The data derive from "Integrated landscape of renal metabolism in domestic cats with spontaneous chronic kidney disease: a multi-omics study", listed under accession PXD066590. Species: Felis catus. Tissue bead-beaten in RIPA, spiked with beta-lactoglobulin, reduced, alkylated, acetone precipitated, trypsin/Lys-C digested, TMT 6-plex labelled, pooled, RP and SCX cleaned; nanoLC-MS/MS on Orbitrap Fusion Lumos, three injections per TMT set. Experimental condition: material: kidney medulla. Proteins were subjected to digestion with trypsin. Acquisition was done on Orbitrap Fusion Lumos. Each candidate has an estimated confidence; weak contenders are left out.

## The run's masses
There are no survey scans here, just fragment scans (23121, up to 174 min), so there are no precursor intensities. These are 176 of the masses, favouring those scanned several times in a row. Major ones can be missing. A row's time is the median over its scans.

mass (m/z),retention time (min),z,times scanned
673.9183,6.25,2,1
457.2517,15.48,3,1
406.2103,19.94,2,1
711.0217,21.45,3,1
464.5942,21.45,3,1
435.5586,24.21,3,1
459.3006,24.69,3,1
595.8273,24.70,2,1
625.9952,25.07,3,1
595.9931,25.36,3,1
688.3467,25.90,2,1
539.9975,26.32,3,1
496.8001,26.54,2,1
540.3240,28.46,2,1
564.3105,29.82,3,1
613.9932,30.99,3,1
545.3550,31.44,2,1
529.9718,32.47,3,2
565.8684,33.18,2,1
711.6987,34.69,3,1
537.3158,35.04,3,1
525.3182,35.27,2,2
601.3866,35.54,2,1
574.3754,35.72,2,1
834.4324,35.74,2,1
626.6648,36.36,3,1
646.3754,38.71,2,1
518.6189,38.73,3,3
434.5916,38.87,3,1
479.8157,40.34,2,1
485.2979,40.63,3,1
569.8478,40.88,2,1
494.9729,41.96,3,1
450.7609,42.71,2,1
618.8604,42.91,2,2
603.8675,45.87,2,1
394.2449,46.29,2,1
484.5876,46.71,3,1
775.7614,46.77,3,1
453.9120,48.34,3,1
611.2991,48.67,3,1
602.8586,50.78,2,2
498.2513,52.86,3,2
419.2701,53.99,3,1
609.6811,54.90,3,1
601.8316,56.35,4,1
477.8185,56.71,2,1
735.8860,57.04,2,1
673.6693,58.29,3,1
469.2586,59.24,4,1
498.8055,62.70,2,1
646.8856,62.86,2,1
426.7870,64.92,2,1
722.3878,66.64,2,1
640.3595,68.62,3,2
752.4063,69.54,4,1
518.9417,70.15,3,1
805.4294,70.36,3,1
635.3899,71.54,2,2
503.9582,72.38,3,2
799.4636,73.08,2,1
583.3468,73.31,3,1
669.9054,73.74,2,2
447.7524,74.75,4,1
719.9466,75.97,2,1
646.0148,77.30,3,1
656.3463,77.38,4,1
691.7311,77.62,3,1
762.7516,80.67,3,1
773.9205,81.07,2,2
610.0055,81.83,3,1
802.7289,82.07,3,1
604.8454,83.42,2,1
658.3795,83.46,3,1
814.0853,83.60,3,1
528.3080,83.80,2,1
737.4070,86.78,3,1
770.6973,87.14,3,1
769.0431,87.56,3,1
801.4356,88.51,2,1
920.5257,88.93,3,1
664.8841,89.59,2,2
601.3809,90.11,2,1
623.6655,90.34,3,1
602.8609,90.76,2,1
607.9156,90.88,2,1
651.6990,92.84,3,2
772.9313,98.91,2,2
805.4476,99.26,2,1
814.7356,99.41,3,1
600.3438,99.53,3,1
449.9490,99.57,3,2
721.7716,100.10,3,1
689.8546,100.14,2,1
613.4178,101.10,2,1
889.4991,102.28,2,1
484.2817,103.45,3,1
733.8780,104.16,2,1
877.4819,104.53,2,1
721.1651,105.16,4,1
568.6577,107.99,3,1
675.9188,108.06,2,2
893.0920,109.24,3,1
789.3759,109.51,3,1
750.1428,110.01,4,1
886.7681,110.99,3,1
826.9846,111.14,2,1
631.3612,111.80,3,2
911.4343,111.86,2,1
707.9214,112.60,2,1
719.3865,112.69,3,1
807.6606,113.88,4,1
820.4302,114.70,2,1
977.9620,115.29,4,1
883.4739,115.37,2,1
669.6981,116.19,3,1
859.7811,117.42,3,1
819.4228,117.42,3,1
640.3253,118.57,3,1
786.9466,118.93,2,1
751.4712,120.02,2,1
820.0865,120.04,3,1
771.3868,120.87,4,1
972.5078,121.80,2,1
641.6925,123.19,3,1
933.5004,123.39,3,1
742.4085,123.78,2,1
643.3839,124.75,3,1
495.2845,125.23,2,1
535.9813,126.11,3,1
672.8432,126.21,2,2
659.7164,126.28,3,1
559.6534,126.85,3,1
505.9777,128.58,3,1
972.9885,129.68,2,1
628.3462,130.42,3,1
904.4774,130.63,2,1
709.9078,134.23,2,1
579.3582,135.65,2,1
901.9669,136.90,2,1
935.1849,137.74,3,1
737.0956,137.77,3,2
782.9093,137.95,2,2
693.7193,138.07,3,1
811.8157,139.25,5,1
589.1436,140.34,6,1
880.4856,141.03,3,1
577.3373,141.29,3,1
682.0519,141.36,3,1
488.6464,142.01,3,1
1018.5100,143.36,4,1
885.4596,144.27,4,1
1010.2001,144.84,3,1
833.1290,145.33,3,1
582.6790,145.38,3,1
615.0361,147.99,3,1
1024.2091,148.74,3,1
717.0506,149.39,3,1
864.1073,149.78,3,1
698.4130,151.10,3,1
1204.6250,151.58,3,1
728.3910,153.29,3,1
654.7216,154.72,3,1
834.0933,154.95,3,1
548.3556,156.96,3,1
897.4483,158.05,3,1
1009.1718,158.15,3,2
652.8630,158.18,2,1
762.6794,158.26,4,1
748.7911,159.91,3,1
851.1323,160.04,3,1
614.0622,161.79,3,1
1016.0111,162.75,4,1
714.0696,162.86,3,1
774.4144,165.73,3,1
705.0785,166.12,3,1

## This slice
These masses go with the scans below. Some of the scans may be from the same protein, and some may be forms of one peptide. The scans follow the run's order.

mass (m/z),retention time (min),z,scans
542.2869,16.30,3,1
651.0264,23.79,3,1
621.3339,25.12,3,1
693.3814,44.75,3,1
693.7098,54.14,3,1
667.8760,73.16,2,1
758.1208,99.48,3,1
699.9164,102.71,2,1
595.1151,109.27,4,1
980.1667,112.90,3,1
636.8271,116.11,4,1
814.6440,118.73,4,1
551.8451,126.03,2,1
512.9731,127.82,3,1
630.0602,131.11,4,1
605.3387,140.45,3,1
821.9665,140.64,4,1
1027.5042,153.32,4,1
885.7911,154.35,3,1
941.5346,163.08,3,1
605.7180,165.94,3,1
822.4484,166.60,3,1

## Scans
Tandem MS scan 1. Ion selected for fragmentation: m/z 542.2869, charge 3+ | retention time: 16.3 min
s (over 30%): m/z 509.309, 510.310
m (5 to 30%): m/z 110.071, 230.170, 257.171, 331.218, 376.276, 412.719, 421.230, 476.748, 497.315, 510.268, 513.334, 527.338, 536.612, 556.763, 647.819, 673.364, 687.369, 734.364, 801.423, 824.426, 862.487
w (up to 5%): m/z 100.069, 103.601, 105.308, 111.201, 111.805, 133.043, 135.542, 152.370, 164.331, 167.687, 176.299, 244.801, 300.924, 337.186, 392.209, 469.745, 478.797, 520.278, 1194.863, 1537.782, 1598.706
Fragment assignments: 376.276 = y1 | 513.334 = y2 | 257.171 = y2²⁺ | 673.364 = y3 | 337.186 = y3²⁺ | 801.423 = y4 | 469.745 = y5²⁺ | 647.819 = y8²⁺ | 331.218 = b1 | 527.338 = b3 | 687.369 = b4 | 824.426 = b5 | 412.719 = b5²⁺ | 476.748 = b6²⁺ | 556.763 = b7²⁺ | 536.612 = p-NH3³⁺ | 110.071 = H immonium | 133.043 = C(cam) immonium | 230.170 = intact tag
Peptide: [TMT6plex]-TPVC[Carbamidomethyl]HQC[Carbamidomethyl]HK[TMT6plex]
Estimated confidence: high, 99%

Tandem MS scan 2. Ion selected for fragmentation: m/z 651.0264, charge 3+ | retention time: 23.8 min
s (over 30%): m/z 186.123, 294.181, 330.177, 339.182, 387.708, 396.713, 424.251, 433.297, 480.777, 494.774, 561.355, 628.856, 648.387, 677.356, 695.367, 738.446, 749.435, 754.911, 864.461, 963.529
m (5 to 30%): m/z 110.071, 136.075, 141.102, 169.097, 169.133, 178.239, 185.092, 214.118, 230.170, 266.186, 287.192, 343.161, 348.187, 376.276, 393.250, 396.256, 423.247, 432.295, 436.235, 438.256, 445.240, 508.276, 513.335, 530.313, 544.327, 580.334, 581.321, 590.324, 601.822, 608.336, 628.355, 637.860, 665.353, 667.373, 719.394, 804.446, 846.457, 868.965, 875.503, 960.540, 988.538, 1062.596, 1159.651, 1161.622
Fragment assignments: 376.276 = y1 | 433.297 = y2 | 561.355 = y3 | 648.387 = y4 | 749.435 = y5 | 864.461 = y6 | 963.529 = y7 | 1062.596 = y8 | 1159.651 = y9 | 580.334 = y9²⁺ | 628.856 = y10²⁺ | 287.192 = b1 | 424.251 = b2 | 608.336 = b4 | 695.367 = b5 | 348.187 = b5²⁺ | 396.713 = b6²⁺ | 445.240 = b7²⁺ | 988.538 = b8 | 494.774 = b8²⁺ | 601.822 = b10²⁺ | 544.327 = y3-NH3 | 846.457 = y6-H2O | 590.324 = b4-H2O | 677.356 = b5-H2O | 339.182 = b5-H2O²⁺ | 387.708 = b6-H2O²⁺ | 436.235 = b7-H2O²⁺ | 396.256 = a2 | 667.373 = a5 | 960.540 = a8 | 185.092 = int PS | 294.181 = int PPV | 393.250 = int PPVV | 508.276 = int PPVVD | 110.071 = H immonium | 230.170 = intact tag
Peptide: [TMT6plex]-GHPSSPPVVDTSQGK[TMT6plex]
Estimated confidence: high, 99%

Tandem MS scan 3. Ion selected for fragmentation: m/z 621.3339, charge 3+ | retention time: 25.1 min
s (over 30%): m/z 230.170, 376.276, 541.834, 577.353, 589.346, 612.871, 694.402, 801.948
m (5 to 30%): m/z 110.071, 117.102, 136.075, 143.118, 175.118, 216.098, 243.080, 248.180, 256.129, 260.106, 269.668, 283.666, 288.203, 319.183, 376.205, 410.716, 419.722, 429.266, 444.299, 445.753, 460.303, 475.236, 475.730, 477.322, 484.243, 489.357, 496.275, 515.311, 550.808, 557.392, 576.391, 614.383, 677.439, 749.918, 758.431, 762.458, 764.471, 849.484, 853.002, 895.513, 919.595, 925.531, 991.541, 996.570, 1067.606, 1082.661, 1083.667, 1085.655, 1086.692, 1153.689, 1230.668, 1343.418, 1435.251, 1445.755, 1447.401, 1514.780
Fragment assignments: 376.276 = y1 | 489.357 = y2 | 576.391 = y3 | 677.439 = y4 | 764.471 = y5 | 895.513 = y6 | 429.266 = b3 | 283.666 = b4²⁺ | 319.183 = b5²⁺ | 376.205 = b6²⁺ | 419.722 = b7²⁺ | 484.243 = b8²⁺ | 410.716 = b7-H2O²⁺ | 475.236 = b8-H2O²⁺ | 475.730 = b8-NH3²⁺ | 110.071 = H immonium | 230.170 = intact tag
Peptide: [TMT6plex]-AGAHANSEMSTSLK[TMT6plex]
Estimated confidence: high, 99%

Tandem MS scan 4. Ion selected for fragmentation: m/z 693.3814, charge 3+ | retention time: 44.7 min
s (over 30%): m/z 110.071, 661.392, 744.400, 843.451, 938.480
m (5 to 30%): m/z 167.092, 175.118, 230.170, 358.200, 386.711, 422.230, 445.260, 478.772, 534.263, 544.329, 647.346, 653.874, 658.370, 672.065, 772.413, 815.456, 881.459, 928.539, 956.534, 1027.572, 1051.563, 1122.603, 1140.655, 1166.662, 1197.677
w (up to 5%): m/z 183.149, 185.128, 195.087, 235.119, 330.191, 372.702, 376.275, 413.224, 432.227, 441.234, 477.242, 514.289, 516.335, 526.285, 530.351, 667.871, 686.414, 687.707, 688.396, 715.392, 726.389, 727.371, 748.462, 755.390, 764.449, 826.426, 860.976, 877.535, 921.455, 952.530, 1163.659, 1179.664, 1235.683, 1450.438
Fragment assignments: 175.118 = y1 | 477.242 = y5 | 534.263 = y6 | 647.346 = y7 | 744.400 = y8 | 372.702 = y8²⁺ | 881.459 = y9 | 441.234 = y9²⁺ | 938.480 = y10 | 1051.563 = y11 | 526.285 = y11²⁺ | 1122.603 = y12 | 1235.683 = y13 | 445.260 = b2 | 544.329 = b3 | 658.370 = b4 | 715.392 = b5 | 772.413 = b6 | 843.451 = b7 | 956.534 = b8 | 1027.572 = b9 | 1140.655 = b10 | 1197.677 = b11 | 667.871 = b12²⁺ | 726.389 = y8-H2O | 727.371 = y8-NH3 | 432.227 = y9-H2O²⁺ | 921.455 = y10-NH3 | 755.390 = b6-NH3 | 826.426 = b7-NH3 | 1179.664 = b11-H2O | 516.335 = a3 | 815.456 = a7 | 928.539 = a8 | 687.707 = p-NH3³⁺ | 167.092 = int GH-CO | 185.128 = int AI | 195.087 = int GH | 235.119 = int HP | 110.071 = H immonium | 230.170 = intact tag
Peptide: [TMT6plex]-TNVNGGAIALGHPLGGSGTR
Estimated confidence: high, 99%

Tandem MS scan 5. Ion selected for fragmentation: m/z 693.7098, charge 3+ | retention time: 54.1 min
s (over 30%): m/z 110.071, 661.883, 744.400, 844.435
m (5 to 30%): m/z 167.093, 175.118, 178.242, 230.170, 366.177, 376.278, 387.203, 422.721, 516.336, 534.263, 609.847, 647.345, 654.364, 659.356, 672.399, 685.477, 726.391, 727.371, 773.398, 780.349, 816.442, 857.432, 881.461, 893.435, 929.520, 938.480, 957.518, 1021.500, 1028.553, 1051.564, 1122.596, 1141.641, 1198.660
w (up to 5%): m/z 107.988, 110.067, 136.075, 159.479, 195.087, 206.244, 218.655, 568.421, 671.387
Relative to scan 4, the neutral mass is about 0.99 Da heavier. Shared peaks include that scan's y1, y6, y7, y8, y9, y10, y11 and y12. Shifted by that mass: scan 4's b4 to 659.356, b6 to 773.398, b7 to 844.435, b8 to 957.518, b9 to 1028.553.
Fragment assignments: 175.118 = y1 | 534.263 = y6 | 647.345 = y7 | 744.400 = y8 | 881.461 = y9 | 938.480 = y10 | 1051.564 = y11 | 1122.596 = y12 | 659.356 = b4 | 773.398 = b6 | 844.435 = b7 | 957.518 = b8 | 1028.553 = b9 | 1141.641 = b10 | 1198.660 = b11 | 726.391 = y8-H2O | 727.371 = y8-NH3 | 516.336 = a3 | 816.442 = a7 | 929.520 = a8 | 167.093 = int GH-CO | 195.087 = int GH | 110.071 = H immonium | 230.170 = intact tag
Peptide: [TMT6plex]-TNVN[Deamidated]GGAIALGHPLGGSGTR
Estimated confidence: fairly high, 90%
Other possibilities: [TMT6plex]-TN[Deamidated]VNGGAIALGHPLGGSGTR (very low, 10%)
Localization is not certain.

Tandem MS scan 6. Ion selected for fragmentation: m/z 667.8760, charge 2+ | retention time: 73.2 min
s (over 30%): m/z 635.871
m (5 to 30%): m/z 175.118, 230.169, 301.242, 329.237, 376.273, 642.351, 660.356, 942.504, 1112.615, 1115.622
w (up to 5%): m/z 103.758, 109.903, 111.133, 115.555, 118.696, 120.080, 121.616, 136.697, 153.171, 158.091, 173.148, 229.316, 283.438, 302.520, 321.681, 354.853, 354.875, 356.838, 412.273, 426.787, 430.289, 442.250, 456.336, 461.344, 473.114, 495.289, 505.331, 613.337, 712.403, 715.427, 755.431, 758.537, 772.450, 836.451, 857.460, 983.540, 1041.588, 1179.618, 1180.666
Fragment assignments: 175.118 = y1 | 613.337 = y6 | 712.403 = y7 | 329.237 = b1 | 836.451 = b6 | 158.091 = y1-NH3 | 942.504 = y9-CH4SO | 412.273 = b2-CH4SO | 715.427 = b5-CH4SO | 772.450 = b6-CH4SO | 983.540 = b8-CH4SO | 301.242 = a1 | 635.871 = p-CH4SO²⁺ | 120.080 = F immonium | 230.169 = intact tag
Peptide: [TMT6plex]-VM[Oxidation]FVGGPNIR
Estimated confidence: fairly high, 90%

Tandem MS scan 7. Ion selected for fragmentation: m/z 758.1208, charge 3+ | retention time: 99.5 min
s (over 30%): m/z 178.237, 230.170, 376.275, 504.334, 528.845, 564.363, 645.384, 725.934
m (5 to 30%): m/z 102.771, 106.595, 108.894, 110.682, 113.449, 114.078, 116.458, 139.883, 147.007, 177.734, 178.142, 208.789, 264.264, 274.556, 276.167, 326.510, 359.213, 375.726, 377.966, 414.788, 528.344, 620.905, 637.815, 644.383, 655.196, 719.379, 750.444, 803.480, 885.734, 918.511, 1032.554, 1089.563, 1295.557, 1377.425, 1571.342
Fragment assignments: 376.275 = y1 | 504.334 = y2 | 803.480 = y5 | 918.511 = y6 | 1032.554 = y7 | 414.788 = b4²⁺ | 528.845 = b6²⁺ | 564.363 = b7²⁺ | 620.905 = b8²⁺ | 230.170 = intact tag
Peptide: [TMT6plex]-K[TMT6plex]VAAIDALNDGELQK[TMT6plex]
Estimated confidence: high, 99%

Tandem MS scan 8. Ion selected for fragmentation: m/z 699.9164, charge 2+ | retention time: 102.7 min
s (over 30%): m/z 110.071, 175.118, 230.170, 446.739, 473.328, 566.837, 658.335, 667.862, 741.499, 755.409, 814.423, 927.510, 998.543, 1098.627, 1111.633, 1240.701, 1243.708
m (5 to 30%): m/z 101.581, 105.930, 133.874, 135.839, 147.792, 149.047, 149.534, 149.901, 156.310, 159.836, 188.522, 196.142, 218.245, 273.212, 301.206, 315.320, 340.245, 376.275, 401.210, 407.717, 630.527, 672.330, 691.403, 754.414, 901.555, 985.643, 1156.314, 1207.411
Fragment assignments: 175.118 = y1 | 741.499 = y7 | 1098.627 = y11 | 301.206 = b1 | 658.335 = b5 | 814.423 = b7 | 927.510 = b8 | 998.543 = b9 | 1111.633 = b10 | 273.212 = a1 | 691.403 = p-NH3²⁺ | 230.170 = intact tag
Peptide: [TMT6plex]-AGQGDVGLALLR
Estimated confidence: high, 99%

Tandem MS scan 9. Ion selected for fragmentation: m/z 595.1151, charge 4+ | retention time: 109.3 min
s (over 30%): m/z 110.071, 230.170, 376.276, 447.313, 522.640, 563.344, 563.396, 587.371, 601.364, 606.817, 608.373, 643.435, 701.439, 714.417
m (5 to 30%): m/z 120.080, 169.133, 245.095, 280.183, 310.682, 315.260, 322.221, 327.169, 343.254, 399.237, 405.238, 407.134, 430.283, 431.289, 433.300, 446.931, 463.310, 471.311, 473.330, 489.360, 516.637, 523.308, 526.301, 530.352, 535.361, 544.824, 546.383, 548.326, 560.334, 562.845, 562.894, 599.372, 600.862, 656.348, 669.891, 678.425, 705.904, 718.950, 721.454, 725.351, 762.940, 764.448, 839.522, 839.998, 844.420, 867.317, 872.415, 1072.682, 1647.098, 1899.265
Fragment assignments: 376.276 = y1 | 447.313 = y2 | 546.383 = y3 | 643.435 = y4 | 322.221 = y4²⁺ | 343.254 = b1 | 599.372 = b4 | 535.361 = b6²⁺ | 714.417 = b9²⁺ | 762.940 = b10²⁺ | 430.283 = y2-NH3 | 705.904 = b9-NH3²⁺ | 315.260 = a1 | 230.170 = intact tag
Peptide: [TMT6plex]-IANALK[TMT6plex]ENDPPIPVAK[TMT6plex]
Estimated confidence: high, 99%

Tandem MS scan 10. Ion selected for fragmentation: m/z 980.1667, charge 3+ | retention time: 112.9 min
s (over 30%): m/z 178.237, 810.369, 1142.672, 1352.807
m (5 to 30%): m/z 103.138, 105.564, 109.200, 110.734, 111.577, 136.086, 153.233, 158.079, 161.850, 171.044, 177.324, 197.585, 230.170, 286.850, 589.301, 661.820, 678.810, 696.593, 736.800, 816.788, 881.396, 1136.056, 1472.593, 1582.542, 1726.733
Fragment assignments: 1142.672 = y8 | 1352.807 = y10 | 810.369 = b5 | 881.396 = b6 | 1472.593 = b11 | 230.170 = intact tag
Peptide: [TMT6plex]-GTFC[Carbamidomethyl]DAC[Carbamidomethyl]STNELPLPSSIK[TMT6plex]PER with an M+1 precursor
Estimated confidence: low, 60%

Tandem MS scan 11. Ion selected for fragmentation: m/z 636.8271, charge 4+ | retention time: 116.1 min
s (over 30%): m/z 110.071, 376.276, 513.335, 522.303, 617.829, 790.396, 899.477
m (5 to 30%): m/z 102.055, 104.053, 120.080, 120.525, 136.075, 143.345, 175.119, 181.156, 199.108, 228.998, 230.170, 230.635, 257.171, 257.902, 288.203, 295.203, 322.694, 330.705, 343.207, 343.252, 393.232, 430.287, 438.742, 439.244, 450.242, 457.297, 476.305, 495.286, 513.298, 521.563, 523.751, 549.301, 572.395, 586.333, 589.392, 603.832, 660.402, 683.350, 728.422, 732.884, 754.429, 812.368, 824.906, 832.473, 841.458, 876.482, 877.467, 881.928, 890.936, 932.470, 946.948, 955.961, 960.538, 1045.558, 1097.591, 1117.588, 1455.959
Fragment assignments: 175.119 = y1 | 288.203 = y2 | 522.303 = y4 | 476.305 = b2 | 589.392 = b3 | 832.473 = b5 | 960.538 = b7 | 1097.591 = b8 | 549.301 = b8²⁺ | 617.829 = b9²⁺ | 683.350 = b10²⁺ | 732.884 = b11²⁺ | 790.396 = b12²⁺ | 890.936 = b14²⁺ | 824.906 = b13-H2O²⁺ | 881.928 = b14-H2O²⁺ | 946.948 = b15-NH3²⁺ | 102.055 = E immonium | 104.053 = M immonium | 110.071 = H immonium | 120.080 = F immonium | 230.170 = intact tag
Peptide: [TMT6plex]-FVLQDGAHHMVDSNEISFIR
Estimated confidence: high, 99%

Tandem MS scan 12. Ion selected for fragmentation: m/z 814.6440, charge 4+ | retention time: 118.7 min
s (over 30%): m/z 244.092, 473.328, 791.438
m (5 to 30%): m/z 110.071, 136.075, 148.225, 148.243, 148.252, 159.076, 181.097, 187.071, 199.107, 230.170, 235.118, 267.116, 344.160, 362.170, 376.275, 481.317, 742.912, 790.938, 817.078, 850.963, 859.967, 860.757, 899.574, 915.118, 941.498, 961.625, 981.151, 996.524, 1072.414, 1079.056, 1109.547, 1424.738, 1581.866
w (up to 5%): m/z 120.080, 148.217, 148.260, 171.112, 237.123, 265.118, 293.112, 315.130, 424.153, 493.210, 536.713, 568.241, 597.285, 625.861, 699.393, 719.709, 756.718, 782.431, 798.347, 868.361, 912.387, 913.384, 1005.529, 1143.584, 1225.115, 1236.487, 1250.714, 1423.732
Fragment assignments: 376.275 = y1 | 473.328 = y2 | 961.625 = y4 | 481.317 = y4²⁺ | 1250.714 = y7 | 625.861 = y7²⁺ | 699.393 = y8²⁺ | 742.912 = y9²⁺ | 1581.866 = y10 | 791.438 = y10²⁺ | 859.967 = y11²⁺ | 941.498 = y12²⁺ | 1005.529 = y13²⁺ | 1079.056 = y14²⁺ | 719.709 = y14³⁺ | 1143.584 = y15²⁺ | 1225.115 = y16²⁺ | 817.078 = y16³⁺ | 860.757 = y17³⁺ | 915.118 = y18³⁺ | 981.151 = y20³⁺ | 187.071 = b2 | 244.092 = b3 | 315.130 = b4 | 782.431 = y10-H2O²⁺ | 850.963 = y11-H2O²⁺ | 996.524 = y13-H2O²⁺ | 159.076 = a2 | 171.112 = int PT-CO | 181.097 = int PT-H2O | 199.107 = int PT | 235.118 = int HP | 237.123 = int TY-CO | 265.118 = int TY | 293.112 = int YE | 344.160 = int PTY-H2O | 362.170 = int PTY | 424.153 = int MYE | 493.210 = int PTYM | 568.241 = int YEFQ | 110.071 = H immonium | 120.080 = F immonium | 136.075 = Y immonium | 230.170 = intact tag
Peptide: DAGAPTYMYEFQYHPSFSSDMK[TMT6plex]PK[TMT6plex]
Estimated confidence: high, 99%

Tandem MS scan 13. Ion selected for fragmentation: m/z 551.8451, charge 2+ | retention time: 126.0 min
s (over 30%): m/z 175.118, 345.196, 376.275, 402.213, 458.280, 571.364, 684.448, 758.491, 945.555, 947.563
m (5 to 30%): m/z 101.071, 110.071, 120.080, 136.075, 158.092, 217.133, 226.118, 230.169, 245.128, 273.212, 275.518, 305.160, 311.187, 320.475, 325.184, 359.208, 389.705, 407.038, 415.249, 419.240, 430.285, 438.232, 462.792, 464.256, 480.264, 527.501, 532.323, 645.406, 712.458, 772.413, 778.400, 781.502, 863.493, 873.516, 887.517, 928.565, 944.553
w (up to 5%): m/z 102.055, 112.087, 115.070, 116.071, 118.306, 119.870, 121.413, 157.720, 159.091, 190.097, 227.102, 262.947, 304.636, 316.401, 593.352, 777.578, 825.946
Fragment assignments: 175.118 = y1 | 419.240 = y3 | 532.323 = y4 | 645.406 = y5 | 758.491 = y6 | 345.196 = b1 | 458.280 = b2 | 571.364 = b3 | 684.448 = b4 | 781.502 = b5 | 928.565 = b6 | 158.092 = y1-NH3 | 305.160 = y2-NH3 | 402.213 = y3-NH3 | 430.285 = a2 | 217.133 = int PF-CO | 245.128 = int PF | 112.087 = R-NH3 immonium | 120.080 = F immonium | 230.169 = intact tag
Peptide: [TMT6plex]-DIILPFR
Estimated confidence: high, 98%

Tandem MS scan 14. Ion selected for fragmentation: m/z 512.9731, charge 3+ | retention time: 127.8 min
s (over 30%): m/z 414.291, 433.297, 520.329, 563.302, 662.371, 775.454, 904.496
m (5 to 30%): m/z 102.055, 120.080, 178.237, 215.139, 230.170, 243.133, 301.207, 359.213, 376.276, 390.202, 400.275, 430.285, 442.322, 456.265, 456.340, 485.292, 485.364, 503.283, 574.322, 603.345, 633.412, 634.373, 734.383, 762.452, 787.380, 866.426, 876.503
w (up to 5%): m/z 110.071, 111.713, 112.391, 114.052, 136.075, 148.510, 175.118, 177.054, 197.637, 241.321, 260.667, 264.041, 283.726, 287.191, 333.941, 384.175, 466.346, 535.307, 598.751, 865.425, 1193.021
Fragment assignments: 376.276 = y1 | 433.297 = y2 | 520.329 = y3 | 260.667 = y3²⁺ | 633.412 = y4 | 762.452 = y5 | 563.302 = b3 | 662.371 = b4 | 775.454 = b5 | 904.496 = b6 | 535.307 = a3 | 634.373 = a4 | 876.503 = a6 | 215.139 = int LE-CO | 243.133 = int LE | 102.055 = E immonium | 120.080 = F immonium | 230.170 = intact tag
Peptide: [TMT6plex]-FGEVLEISGK[TMT6plex]
Estimated confidence: high, 99%

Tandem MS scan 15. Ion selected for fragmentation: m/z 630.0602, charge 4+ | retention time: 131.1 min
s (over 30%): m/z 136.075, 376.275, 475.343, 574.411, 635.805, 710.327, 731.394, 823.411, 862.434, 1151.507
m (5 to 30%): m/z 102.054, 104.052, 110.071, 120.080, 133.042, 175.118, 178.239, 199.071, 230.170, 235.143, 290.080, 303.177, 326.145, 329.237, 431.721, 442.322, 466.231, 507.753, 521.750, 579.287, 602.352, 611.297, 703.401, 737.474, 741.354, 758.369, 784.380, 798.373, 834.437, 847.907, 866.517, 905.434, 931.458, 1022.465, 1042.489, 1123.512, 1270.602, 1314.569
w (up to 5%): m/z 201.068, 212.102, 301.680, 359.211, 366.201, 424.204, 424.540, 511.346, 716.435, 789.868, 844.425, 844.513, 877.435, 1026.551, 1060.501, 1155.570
Fragment assignments: 175.118 = y1 | 303.177 = y2 | 579.287 = y4 | 710.327 = y5 | 823.411 = y6 | 359.211 = b1 | 611.297 = b3 | 758.369 = b4 | 905.434 = b5 | 1042.489 = b6 | 521.750 = b6²⁺ | 1155.570 = b7 | 1270.602 = b8 | 635.805 = b8²⁺ | 424.204 = b8³⁺ | 741.354 = b10²⁺ | 798.373 = b11²⁺ | 847.907 = b12²⁺ | 789.868 = b11-NH3²⁺ | 877.435 = a5 | 326.145 = int PNN | 102.054 = E immonium | 104.052 = M immonium | 110.071 = H immonium | 120.080 = F immonium | 230.170 = intact tag | 424.540 = b8³⁺ iso1
Peptide: [TMT6plex]-EHDFFHLDPNNVIMFEQR
Estimated confidence: high, 99%

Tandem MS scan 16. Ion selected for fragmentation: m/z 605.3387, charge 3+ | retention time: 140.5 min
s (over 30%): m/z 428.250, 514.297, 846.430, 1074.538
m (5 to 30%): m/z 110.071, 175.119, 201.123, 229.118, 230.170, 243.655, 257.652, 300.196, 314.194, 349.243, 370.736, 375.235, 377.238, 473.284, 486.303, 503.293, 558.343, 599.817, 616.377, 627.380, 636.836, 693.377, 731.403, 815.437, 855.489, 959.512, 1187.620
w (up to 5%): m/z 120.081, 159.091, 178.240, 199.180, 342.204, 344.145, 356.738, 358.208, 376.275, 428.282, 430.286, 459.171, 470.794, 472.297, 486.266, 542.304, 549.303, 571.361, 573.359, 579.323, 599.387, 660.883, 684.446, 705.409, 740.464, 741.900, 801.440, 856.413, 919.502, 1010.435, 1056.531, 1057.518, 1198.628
Fragment assignments: 175.119 = y1 | 375.235 = y3 | 503.293 = y4 | 616.377 = y5 | 731.403 = y6 | 846.430 = y7 | 959.512 = y8 | 1074.538 = y9 | 1187.620 = y10 | 377.238 = b1 | 514.297 = b2 | 257.652 = b2²⁺ | 627.380 = b3 | 314.194 = b3²⁺ | 740.464 = b4 | 370.736 = b4²⁺ | 855.489 = b5 | 428.250 = b5²⁺ | 542.304 = b7²⁺ | 1198.628 = b8 | 599.817 = b8²⁺ | 358.208 = y3-NH3 | 486.266 = y4-NH3 | 1056.531 = y9-H2O | 1057.518 = y9-NH3 | 349.243 = a1 | 486.303 = a2 | 599.387 = a3 | 201.123 = int SI | 229.118 = int LD | 342.204 = int LLD | 344.145 = int DID | 459.171 = int DIDD | 110.071 = H immonium | 120.081 = F immonium | 230.170 = intact tag
Peptide: [TMT6plex]-FHLLDIDDLQSIR
Estimated confidence: high, 99%

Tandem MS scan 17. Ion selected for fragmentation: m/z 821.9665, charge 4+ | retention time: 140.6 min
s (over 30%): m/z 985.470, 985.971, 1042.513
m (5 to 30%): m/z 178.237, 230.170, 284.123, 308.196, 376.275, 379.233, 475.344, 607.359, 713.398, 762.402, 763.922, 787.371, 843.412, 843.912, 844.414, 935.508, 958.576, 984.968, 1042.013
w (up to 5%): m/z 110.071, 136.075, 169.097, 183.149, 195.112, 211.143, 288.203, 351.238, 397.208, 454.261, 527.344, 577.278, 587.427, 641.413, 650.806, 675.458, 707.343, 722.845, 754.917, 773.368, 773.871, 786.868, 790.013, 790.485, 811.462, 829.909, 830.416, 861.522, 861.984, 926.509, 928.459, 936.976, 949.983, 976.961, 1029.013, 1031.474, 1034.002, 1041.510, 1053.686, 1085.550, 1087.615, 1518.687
Fragment assignments: 376.275 = y1 | 475.344 = y2 | 675.458 = y4 | 790.485 = y5 | 861.522 = y6 | 958.576 = y7 | 1087.615 = y8 | 587.427 = b1 | 1053.686 = b6 | 527.344 = b6²⁺ | 607.359 = b7²⁺ | 713.398 = b9²⁺ | 763.922 = b10²⁺ | 935.508 = b13²⁺ | 754.917 = b10-H2O²⁺ | 811.462 = b11-H2O²⁺ | 861.984 = b12-H2O²⁺ | 926.509 = b13-H2O²⁺ | 230.170 = intact tag
Peptide: [TMT6plex]-K[TMT6plex]PGALQC[Carbamidomethyl]PDTLTELTLEPADSLVK[TMT6plex] with an M+1 precursor
Estimated confidence: high, 99%

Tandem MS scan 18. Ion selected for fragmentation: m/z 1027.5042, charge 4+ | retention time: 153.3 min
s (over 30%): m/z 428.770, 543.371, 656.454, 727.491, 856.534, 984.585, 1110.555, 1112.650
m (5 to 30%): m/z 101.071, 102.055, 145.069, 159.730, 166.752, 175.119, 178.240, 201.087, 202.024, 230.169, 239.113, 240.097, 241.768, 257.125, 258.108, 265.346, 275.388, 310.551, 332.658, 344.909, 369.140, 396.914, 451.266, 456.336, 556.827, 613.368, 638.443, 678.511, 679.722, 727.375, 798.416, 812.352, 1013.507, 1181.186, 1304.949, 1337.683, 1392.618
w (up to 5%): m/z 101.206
Fragment assignments: 175.119 = y1 | 451.266 = y3 | 727.375 = y5 | 798.416 = y6 | 1013.507 = y8 | 1110.555 = y9 | 1337.683 = y12 | 456.336 = b2 | 543.371 = b3 | 656.454 = b4 | 727.491 = b5 | 856.534 = b6 | 984.585 = b7 | 1112.650 = b8 | 638.443 = b4-H2O | 201.087 = int AE | 240.097 = int EQ-H2O | 257.125 = int QQ | 258.108 = int EQ | 101.071 = Q immonium | 102.055 = E immonium | 230.169 = intact tag
Peptide: [TMT6plex]-LLSLAEQQLVDC[Carbamidomethyl]AQNFNNHGC[Carbamidomethyl]QGGLPSQAFEYIR
Estimated confidence: fairly high, 90%

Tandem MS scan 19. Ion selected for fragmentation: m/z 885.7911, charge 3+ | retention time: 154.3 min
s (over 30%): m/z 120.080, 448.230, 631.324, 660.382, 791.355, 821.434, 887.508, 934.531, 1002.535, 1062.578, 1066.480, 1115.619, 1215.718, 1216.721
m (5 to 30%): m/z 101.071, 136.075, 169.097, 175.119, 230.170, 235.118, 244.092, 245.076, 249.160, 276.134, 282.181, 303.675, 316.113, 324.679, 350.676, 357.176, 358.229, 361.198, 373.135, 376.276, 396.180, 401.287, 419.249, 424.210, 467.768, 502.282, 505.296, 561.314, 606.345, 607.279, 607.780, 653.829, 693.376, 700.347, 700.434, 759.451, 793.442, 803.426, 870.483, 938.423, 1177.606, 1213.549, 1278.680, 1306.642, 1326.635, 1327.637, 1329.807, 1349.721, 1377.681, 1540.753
Fragment assignments: 175.119 = y1 | 361.198 = y2 | 448.230 = y3 | 561.314 = y4 | 660.382 = y5 | 759.451 = y6 | 887.508 = y7 | 1002.535 = y8 | 1115.619 = y9 | 1278.680 = y10 | 1349.721 = y11 | 358.229 = b1 | 505.296 = b2 | 606.345 = b3 | 693.376 = b4 | 821.434 = b5 | 1062.578 = b7 | 1177.606 = b8 | 1306.642 = b9 | 1377.681 = b10 | 1540.753 = b11 | 870.483 = y7-NH3 | 803.426 = b5-H2O | 793.442 = a5 | 244.092 = int QD | 245.076 = int DE | 316.113 = int DEA | 357.176 = int LQD | 373.135 = int QDE | 101.071 = Q immonium | 120.080 = F immonium | 136.075 = Y immonium | 230.170 = intact tag
Peptide: [TMT6plex]-QFTSQLQDEAYLDQVVLSWR
Estimated confidence: high, 99%

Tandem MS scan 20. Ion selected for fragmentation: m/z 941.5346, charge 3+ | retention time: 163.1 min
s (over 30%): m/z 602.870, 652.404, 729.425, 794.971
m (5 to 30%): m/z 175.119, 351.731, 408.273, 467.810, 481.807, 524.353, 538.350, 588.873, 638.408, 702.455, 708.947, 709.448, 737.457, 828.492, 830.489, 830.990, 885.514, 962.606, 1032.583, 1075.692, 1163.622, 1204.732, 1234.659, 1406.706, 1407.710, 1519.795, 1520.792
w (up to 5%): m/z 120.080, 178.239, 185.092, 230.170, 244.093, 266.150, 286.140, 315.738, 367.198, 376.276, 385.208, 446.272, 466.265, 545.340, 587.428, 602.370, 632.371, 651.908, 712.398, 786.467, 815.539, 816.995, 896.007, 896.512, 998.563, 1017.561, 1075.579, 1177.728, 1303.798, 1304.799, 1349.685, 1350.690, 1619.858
Fragment assignments: 175.119 = y1 | 446.272 = y4 | 545.340 = y5 | 632.371 = y6 | 729.425 = y7 | 828.492 = y8 | 885.514 = y9 | 1032.583 = y10 | 1163.622 = y11 | 1234.659 = y12 | 1349.685 = y13 | 1406.706 = y14 | 1519.795 = y15 | 587.428 = b1 | 702.455 = b2 | 351.731 = b2²⁺ | 815.539 = b3 | 408.273 = b3²⁺ | 962.606 = b4 | 481.807 = b4²⁺ | 1075.692 = b5 | 538.350 = b5²⁺ | 1204.732 = b6 | 602.870 = b6²⁺ | 1303.798 = b7 | 652.404 = b7²⁺ | 708.947 = b8²⁺ | 737.457 = b9²⁺ | 794.971 = b10²⁺ | 830.489 = b11²⁺ | 896.007 = b12²⁺ | 712.398 = y7-NH3 | 185.092 = int PS | 244.093 = int GDA | 286.140 = int LGD | 385.208 = int VLGD | 120.080 = F immonium | 230.170 = intact tag | 709.448 = b8²⁺ iso1 | 830.990 = b11²⁺ iso1 | 896.512 = b12²⁺ iso1 | 1304.799 = b7 iso1 | 1350.690 = y13 iso1 | 1407.710 = y14 iso1
Peptide: [TMT6plex]-K[TMT6plex]DLFLEVLGDAMFGVPSVTVAR
Estimated confidence: high, 99%

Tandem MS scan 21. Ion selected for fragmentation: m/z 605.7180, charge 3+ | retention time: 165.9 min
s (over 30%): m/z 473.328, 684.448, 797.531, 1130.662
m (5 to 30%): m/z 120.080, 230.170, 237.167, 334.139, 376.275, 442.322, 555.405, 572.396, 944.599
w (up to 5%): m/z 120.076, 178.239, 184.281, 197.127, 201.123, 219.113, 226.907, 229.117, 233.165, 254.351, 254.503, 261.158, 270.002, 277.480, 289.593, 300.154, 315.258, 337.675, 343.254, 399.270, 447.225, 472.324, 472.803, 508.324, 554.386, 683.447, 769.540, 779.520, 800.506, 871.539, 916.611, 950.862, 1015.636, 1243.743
Fragment assignments: 376.275 = y1 | 473.328 = y2 | 237.167 = y2²⁺ | 572.396 = y3 | 800.506 = y5 | 871.539 = y6 | 343.254 = b1 | 442.322 = b2 | 555.405 = b3 | 684.448 = b4 | 797.531 = b5 | 944.599 = b6 | 1015.636 = b7 | 1130.662 = b8 | 1243.743 = b9 | 554.386 = y3-H2O | 779.520 = b5-H2O | 315.258 = a1 | 769.540 = a5 | 916.611 = a6 | 197.127 = int VP | 201.123 = int DI-CO | 219.113 = int FA | 229.117 = int DI | 233.165 = int LF-CO | 261.158 = int LF | 300.154 = int ADI | 334.139 = int FAD | 447.225 = int LFAD | 120.080 = F immonium | 230.170 = intact tag
Peptide: [TMT6plex]-IVLELFADIVPK[TMT6plex]
Estimated confidence: high, 99%

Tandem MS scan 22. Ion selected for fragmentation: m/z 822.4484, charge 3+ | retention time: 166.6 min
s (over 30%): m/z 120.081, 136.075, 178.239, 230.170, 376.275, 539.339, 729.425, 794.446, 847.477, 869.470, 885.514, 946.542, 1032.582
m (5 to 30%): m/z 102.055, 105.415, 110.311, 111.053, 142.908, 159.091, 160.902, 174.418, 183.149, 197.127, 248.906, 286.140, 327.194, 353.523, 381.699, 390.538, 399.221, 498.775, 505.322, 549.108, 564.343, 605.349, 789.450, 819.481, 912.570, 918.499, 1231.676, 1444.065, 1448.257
Against scan 20, this peptide measures about 357.26 Da lighter. The peaks in common include that scan's y7, y9 and y10. Moved by the same mass: that scan's b4 to 605.349 (b3 here), b6 to 847.477 (b5 here), b7 to 946.542 (b6 here).
Fragment assignments: 729.425 = y7 | 885.514 = y9 | 1032.582 = y10 | 605.349 = b3 | 847.477 = b5 | 946.542 = b6 | 1231.676 = b9 | 819.481 = a5 | 286.140 = int LGD | 399.221 = int EVLG | 102.055 = E immonium | 120.081 = F immonium | 230.170 = intact tag
Peptide: [TMT6plex]-DLFLEVLGDAMFGVPSVTVAR
Estimated confidence: fairly high, 90%

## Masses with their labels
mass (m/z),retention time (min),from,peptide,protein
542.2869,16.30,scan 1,[TMT6plex]-TPVC[Carbamidomethyl]HQC[Carbamidomethyl]HK[TMT6plex],PDLIM7
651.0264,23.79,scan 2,[TMT6plex]-GHPSSPPVVDTSQGK[TMT6plex],CES-K1
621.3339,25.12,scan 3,[TMT6plex]-AGAHANSEMSTSLK[TMT6plex],SLC23A1
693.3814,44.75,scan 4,[TMT6plex]-TNVNGGAIALGHPLGGSGTR,ACAA2
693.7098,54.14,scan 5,[TMT6plex]-TNVN[Deamidated]GGAIALGHPLGGSGTR (site uncertain),ACAA2
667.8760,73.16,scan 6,[TMT6plex]-VM[Oxidation]FVGGPNIR,HAAO
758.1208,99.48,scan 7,[TMT6plex]-K[TMT6plex]VAAIDALNDGELQK[TMT6plex],ST13
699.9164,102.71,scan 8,[TMT6plex]-AGQGDVGLALLR,IBA57
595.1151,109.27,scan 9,[TMT6plex]-IANALK[TMT6plex]ENDPPIPVAK[TMT6plex],PDIA4
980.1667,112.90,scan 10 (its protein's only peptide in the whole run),[TMT6plex]-GTFC[Carbamidomethyl]DAC[Carbamidomethyl]STNELPLPSSIK[TMT6plex]PER with an M+1 precursor (uncertain),"RUFY3, if the peptide is right (rests on one peptide)"
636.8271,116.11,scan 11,[TMT6plex]-FVLQDGAHHMVDSNEISFIR,GFM1
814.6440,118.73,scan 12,DAGAPTYMYEFQYHPSFSSDMK[TMT6plex]PK[TMT6plex],CES-K1
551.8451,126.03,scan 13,[TMT6plex]-DIILPFR,AP2M1
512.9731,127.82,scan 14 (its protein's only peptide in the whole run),[TMT6plex]-FGEVLEISGK[TMT6plex],PDCL3 (rests on one peptide)
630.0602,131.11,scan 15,[TMT6plex]-EHDFFHLDPNNVIMFEQR,UAP1L1
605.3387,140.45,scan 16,[TMT6plex]-FHLLDIDDLQSIR,Carbonyl reductase 1 (A0ABI8AGE4)
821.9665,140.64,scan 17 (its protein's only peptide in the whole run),[TMT6plex]-K[TMT6plex]PGALQC[Carbamidomethyl]PDTLTELTLEPADSLVK[TMT6plex] with an M+1 precursor,TMEM72 (rests on one peptide)
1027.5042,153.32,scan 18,[TMT6plex]-LLSLAEQQLVDC[Carbamidomethyl]AQNFNNHGC[Carbamidomethyl]QGGLPSQAFEYIR,Cathepsin H (A0ABI7ZE74)
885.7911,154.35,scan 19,[TMT6plex]-QFTSQLQDEAYLDQVVLSWR,COL6A2
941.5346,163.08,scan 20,[TMT6plex]-K[TMT6plex]DLFLEVLGDAMFGVPSVTVAR,CES-K1
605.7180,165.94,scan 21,[TMT6plex]-IVLELFADIVPK[TMT6plex],PPID
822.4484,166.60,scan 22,[TMT6plex]-DLFLEVLGDAMFGVPSVTVAR,CES-K1

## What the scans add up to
- Scans 2, 12, 20 and 22: 4 peptides of Carboxylic ester hydrolase (CES-K1, Q766D7). These scans cover residues 19-33, 413-434 and 438-461 of its 566 residues.